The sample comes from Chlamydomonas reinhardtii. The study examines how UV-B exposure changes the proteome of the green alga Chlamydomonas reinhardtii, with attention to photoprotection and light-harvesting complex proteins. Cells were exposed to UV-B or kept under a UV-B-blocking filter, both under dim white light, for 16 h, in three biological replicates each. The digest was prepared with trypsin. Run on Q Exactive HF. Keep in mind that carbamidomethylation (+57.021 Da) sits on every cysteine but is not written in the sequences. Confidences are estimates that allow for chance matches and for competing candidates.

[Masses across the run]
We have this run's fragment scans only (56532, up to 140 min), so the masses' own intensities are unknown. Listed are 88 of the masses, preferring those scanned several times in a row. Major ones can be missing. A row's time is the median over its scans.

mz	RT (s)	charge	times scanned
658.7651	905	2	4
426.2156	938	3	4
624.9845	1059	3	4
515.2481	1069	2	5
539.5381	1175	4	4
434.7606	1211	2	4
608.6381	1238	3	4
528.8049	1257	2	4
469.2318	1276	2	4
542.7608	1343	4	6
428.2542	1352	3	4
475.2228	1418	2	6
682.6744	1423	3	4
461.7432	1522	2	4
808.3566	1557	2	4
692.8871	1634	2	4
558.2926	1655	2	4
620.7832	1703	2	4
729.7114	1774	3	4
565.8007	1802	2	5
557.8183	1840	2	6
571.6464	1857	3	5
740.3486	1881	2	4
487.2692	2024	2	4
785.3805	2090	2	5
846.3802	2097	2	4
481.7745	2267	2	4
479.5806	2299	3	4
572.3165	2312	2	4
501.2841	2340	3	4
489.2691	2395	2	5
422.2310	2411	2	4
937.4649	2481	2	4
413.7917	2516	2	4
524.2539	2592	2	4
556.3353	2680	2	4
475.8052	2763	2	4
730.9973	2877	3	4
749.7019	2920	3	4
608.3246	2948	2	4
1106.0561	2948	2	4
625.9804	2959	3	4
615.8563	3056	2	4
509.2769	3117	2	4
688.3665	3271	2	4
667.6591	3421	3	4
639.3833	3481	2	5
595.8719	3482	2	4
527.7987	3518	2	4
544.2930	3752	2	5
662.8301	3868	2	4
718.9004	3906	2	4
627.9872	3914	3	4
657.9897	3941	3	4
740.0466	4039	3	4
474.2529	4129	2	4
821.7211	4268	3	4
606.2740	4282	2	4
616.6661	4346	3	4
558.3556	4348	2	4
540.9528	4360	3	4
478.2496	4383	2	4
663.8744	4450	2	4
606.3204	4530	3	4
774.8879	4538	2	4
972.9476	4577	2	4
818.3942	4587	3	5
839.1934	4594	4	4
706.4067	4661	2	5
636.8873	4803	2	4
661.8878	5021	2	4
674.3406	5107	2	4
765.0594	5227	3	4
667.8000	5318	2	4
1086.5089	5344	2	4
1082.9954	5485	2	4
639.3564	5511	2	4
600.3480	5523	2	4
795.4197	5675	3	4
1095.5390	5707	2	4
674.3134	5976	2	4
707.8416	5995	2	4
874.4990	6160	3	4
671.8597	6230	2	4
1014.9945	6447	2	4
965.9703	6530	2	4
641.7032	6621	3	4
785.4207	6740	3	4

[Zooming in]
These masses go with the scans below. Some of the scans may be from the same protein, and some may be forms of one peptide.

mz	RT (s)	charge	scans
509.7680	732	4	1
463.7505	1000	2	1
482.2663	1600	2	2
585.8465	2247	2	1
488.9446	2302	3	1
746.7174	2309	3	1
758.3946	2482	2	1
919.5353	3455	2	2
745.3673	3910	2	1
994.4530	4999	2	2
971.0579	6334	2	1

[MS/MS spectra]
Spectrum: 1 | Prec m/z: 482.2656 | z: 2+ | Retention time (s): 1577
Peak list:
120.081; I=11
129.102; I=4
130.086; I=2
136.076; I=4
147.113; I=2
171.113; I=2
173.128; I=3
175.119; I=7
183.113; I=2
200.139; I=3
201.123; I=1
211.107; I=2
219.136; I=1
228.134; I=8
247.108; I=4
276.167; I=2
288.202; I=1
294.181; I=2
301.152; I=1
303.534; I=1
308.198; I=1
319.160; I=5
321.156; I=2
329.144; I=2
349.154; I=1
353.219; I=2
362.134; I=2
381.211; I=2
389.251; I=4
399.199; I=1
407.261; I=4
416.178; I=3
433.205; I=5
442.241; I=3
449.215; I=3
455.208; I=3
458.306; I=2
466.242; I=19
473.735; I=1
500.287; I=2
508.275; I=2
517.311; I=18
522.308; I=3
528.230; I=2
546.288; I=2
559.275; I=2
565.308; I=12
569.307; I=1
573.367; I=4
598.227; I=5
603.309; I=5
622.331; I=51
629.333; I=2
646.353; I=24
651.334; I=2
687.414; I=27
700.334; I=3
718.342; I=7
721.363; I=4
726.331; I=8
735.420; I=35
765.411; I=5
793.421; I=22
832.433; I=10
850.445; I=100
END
Peaks accounted for:
mz,ion
175.119,y1
276.167,y2
389.251,y3
517.311,y4
646.353,y5
793.421,y6
850.445,y7
171.113,b2
500.287,y4-NH3
832.433,y7-H2O
120.081,immonium F
Peptide: LGFEQITR
Conf.: very strong

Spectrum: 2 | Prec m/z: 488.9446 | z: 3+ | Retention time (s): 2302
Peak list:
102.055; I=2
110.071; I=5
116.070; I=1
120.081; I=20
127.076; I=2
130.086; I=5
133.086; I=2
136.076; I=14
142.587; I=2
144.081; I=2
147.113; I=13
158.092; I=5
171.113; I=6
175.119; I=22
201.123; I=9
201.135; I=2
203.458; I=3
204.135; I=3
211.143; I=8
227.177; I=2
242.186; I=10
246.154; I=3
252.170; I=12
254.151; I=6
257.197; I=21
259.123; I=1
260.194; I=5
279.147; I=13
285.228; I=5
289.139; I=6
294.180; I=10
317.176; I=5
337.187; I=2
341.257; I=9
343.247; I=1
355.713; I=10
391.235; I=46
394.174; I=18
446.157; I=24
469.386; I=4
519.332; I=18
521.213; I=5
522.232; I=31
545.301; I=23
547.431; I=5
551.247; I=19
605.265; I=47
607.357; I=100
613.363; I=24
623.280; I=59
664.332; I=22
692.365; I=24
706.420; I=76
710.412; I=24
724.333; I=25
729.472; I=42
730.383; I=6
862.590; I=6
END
Peaks accounted for:
mz,ion
147.113,y1
294.180,y2
391.235,y3
519.332,y4
729.472,y6
279.147,b2
394.174,b3
522.232,b4
623.280,b5
130.086,y1-NH3
605.265,b5-H2O
110.071,immonium H
120.081,immonium F
Peptide: [Formyl]-IHDQTLPLKPFK
Conf.: strong

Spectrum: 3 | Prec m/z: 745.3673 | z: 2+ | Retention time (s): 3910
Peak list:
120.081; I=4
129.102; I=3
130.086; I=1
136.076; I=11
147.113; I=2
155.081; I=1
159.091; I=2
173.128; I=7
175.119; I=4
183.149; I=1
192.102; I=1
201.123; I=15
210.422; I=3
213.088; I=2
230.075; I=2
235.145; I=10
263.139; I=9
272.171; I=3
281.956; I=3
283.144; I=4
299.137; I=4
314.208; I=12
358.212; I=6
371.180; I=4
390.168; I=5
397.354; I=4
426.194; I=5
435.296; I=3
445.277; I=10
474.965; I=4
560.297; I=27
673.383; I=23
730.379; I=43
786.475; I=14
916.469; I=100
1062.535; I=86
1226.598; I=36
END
Peaks accounted for:
mz,ion
175.119,y1
730.379,y6
916.469,y7
1226.598,y9
263.139,b2
426.194,b3
235.145,a2
120.081,immonium F
136.076,immonium Y
159.091,immonium W
Peptide: VYYFWGLQQER via the M+1 peak
Conf.: very strong

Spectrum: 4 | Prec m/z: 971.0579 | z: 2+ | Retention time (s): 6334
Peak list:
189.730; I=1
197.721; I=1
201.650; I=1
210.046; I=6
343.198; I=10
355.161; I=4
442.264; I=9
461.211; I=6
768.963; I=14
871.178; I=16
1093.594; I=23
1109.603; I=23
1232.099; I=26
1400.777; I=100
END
Peaks accounted for:
mz,ion
1093.594,y9
1400.777,y12
343.198,b4
442.264,b5
Peptide: TAVAVVPPLPIFSPELYK
Conf.: weak

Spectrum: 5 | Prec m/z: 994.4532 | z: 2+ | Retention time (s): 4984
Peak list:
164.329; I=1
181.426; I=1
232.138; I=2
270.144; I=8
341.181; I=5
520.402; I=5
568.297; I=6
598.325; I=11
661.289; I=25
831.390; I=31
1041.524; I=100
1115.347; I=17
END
Peaks accounted for: no assignments
Peptide: no peptide assigned

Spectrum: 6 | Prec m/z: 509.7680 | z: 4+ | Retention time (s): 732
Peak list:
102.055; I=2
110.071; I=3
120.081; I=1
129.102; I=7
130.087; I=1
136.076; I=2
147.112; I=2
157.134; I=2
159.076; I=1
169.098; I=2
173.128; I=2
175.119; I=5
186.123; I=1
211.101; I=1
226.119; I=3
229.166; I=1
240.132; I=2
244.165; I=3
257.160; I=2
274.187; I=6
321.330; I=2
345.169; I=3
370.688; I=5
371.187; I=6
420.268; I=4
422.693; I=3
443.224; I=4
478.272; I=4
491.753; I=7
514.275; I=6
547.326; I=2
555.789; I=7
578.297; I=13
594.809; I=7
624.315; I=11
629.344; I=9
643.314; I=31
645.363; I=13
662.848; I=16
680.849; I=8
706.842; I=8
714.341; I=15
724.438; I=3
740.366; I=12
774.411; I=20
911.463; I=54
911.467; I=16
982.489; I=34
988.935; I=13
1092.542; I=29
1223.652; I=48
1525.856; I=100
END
Peaks accounted for:
mz,ion
175.119,y1
274.187,y2
645.363,y5
774.411,y6
911.467,y7
982.489,y8
491.753,y8^2+
555.789,y9^2+
1223.652,y10
443.224,b4
643.314,b6
714.341,b7
257.160,y2-NH3
1092.542,y9-H2O
102.055,immonium E
110.071,immonium H
Peptide: AKQDAEAVLQAHENKEVR
Conf.: very strong

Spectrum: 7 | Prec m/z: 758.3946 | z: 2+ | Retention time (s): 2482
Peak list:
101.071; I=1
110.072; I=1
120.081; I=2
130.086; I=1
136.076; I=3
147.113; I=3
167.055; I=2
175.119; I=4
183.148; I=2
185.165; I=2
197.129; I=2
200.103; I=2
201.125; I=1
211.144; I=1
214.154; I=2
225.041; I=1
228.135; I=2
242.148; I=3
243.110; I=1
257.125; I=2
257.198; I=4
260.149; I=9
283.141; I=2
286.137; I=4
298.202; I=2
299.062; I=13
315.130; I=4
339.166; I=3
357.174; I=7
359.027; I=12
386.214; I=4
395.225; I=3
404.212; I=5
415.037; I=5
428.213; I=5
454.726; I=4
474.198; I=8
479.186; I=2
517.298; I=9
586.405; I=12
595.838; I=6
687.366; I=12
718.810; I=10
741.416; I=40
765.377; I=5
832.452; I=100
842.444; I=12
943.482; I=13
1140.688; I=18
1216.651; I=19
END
Peaks accounted for:
mz,ion
147.113,y1
832.452,y8
242.148,b3
357.174,b4
428.213,b5
130.086,y1-NH3
943.482,y9-NH3
339.166,b4-H2O
101.071,a2
214.154,a3
283.141,internal-QPG
286.137,internal-GLD
315.130,internal-DAQ
474.198,internal-PGGFD
120.081,immonium F
Peptide: AGLDAQQPGGFDLVK
Conf.: moderate

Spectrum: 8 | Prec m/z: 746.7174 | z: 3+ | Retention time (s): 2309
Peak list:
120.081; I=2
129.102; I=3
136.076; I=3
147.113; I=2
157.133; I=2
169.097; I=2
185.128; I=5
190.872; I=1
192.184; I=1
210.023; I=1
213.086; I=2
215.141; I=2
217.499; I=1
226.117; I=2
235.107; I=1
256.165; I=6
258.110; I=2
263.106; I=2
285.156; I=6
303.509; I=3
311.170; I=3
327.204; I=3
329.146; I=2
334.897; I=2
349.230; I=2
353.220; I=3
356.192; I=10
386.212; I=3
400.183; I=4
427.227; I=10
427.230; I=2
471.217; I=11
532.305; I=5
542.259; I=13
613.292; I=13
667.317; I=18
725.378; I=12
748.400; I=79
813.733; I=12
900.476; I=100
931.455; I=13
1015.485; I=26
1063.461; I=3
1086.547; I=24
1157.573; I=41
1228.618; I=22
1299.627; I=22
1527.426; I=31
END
Peaks accounted for:
mz,ion
147.113,y1
532.305,y5
900.476,y9
1086.547,y11
1157.573,y12
1228.618,y13
185.128,b2
256.165,b3
327.204,b4
129.102,y1-H2O
157.133,a2
258.110,internal-AAD
285.156,internal-AAAA
329.146,internal-AAAD
Peptide: LAAAAAADAAAAAAAADPEAADKAAK
Conf.: strong

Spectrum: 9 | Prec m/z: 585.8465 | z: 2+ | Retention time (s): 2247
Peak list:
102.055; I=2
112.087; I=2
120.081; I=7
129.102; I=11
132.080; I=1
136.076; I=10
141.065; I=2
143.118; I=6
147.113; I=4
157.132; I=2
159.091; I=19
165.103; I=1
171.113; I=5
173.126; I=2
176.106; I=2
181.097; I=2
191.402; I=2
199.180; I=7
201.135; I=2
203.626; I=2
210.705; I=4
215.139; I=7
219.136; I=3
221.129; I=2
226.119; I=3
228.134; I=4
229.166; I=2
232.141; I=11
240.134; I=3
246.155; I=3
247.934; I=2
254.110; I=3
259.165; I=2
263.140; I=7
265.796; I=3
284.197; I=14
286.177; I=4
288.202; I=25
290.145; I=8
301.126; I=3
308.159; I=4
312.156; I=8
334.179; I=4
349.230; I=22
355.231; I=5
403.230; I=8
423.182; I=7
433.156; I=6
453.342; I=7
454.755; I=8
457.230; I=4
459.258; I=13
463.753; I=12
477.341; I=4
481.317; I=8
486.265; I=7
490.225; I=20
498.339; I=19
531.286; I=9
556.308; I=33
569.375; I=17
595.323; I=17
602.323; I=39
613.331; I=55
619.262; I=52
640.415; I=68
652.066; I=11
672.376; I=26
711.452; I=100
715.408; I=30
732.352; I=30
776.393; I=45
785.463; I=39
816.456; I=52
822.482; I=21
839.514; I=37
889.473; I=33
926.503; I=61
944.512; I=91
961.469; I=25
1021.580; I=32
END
Peaks accounted for:
mz,ion
288.202,y2
403.230,y3
531.286,y4
602.323,y5
715.408,y6
816.456,y7
944.512,y8
355.231,b3
926.503,y8-H2O
463.753,y8-H2O^2+
199.180,a2
286.177,internal-TLA
112.087,immonium R-NH3
Peptide: LIQTLAQDLR
Conf.: very strong

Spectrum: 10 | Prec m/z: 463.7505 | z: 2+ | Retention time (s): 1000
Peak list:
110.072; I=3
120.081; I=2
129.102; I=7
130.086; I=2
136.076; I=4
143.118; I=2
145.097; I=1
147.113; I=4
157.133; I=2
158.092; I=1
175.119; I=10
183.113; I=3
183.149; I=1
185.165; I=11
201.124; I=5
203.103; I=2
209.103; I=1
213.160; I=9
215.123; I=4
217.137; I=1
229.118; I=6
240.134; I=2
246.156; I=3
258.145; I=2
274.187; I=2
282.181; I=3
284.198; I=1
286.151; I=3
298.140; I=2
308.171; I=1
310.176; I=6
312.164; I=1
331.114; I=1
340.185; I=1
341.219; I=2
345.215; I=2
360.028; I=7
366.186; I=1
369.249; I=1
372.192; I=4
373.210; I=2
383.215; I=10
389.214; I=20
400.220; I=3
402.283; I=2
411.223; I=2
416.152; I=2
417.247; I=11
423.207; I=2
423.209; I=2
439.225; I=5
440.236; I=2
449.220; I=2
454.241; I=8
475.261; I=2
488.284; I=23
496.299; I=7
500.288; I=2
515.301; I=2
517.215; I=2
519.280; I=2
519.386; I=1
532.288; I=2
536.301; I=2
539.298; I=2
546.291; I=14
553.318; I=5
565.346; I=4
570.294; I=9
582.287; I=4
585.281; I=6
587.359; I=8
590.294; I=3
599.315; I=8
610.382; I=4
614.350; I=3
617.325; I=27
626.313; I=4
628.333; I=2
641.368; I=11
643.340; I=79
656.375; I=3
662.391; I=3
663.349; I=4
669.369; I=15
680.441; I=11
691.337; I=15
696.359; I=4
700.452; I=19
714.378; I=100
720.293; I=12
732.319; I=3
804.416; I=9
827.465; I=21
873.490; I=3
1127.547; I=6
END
Peaks accounted for:
mz,ion
147.113,y1
389.214,y4
488.284,y5
617.325,y6
310.176,b3
129.102,y1-H2O
130.086,y1-NH3
258.145,y2-NH3
372.192,y4-NH3
599.315,y6-H2O
183.113,a2
282.181,a3
Peptide: [Gln->pyro-Glu]-QVVEVGGQK
Conf.: very strong
Probably mixed in: VIAPEIER, charge 2, m/z 463.77; its peaks: y1 175.119, b2 213.160, b3 284.198, y3 417.247, y4 546.291, y5 643.340, y6 714.378, y7 827.465

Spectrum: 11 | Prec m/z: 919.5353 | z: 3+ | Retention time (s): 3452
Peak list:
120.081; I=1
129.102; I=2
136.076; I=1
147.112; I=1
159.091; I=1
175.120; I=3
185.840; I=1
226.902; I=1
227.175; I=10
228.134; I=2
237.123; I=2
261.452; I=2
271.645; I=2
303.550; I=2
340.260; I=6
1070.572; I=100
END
Peaks accounted for:
mz,ion
147.112,y1
1070.572,y10
227.175,b2
340.260,b3
129.102,y1-H2O
120.081,immonium F
159.091,immonium W
Peptide: IILIKAVIFLTFWQSIAISMFSSK
Conf.: weak

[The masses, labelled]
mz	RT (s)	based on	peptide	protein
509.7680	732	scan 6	AKQDAEAVLQAHENKEVR	Lysine--tRNA ligase (A0A2K3DQL0)
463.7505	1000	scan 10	[Gln->pyro-Glu]-QVVEVGGQK	Uncharacterized protein (A8I9I9)
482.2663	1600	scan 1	LGFEQITR	rpoB2
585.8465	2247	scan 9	LIQTLAQDLR	Tim44-like domain-containing protein (A0A2K3CTI6)
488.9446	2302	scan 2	[Formyl]-IHDQTLPLKPFK	rpoB2
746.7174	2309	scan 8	LAAAAAADAAAAAAAADPEAADKAAK	Protein kinase domain-containing protein (A0A2K3CQ32)
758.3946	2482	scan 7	AGLDAQQPGGFDLVK (uncertain)	Lysine--tRNA ligase (A0A2K3DQL0), if the peptide is right
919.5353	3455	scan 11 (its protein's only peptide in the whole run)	IILIKAVIFLTFWQSIAISMFSSK (uncertain)	Uncharacterized protein (A0A2K3D345), if the peptide is right (rests on one peptide)
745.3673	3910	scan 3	VYYFWGLQQER via the M+1 peak	Tim44-like domain-containing protein (A0A2K3CTI6)
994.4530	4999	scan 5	unlabelled	-
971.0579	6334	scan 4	TAVAVVPPLPIFSPELYK (uncertain)	rpoB2, if the peptide is right

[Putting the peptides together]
- Scans 1 and 2: 2 peptides of DNA-directed RNA polymerase subunit beta C-terminal section (rpoB2, Q8HTL7). These scans cover residues 37-48 and 190-197 of its 626 residues. Scan 4 may belong here too.
- Scans 3 and 9: 2 peptides of Tim44-like domain-containing protein (CHLRE_16g660800v5, A0A2K3CTI6). These scans cover residues 127-136 and 368-378 of its 407 residues.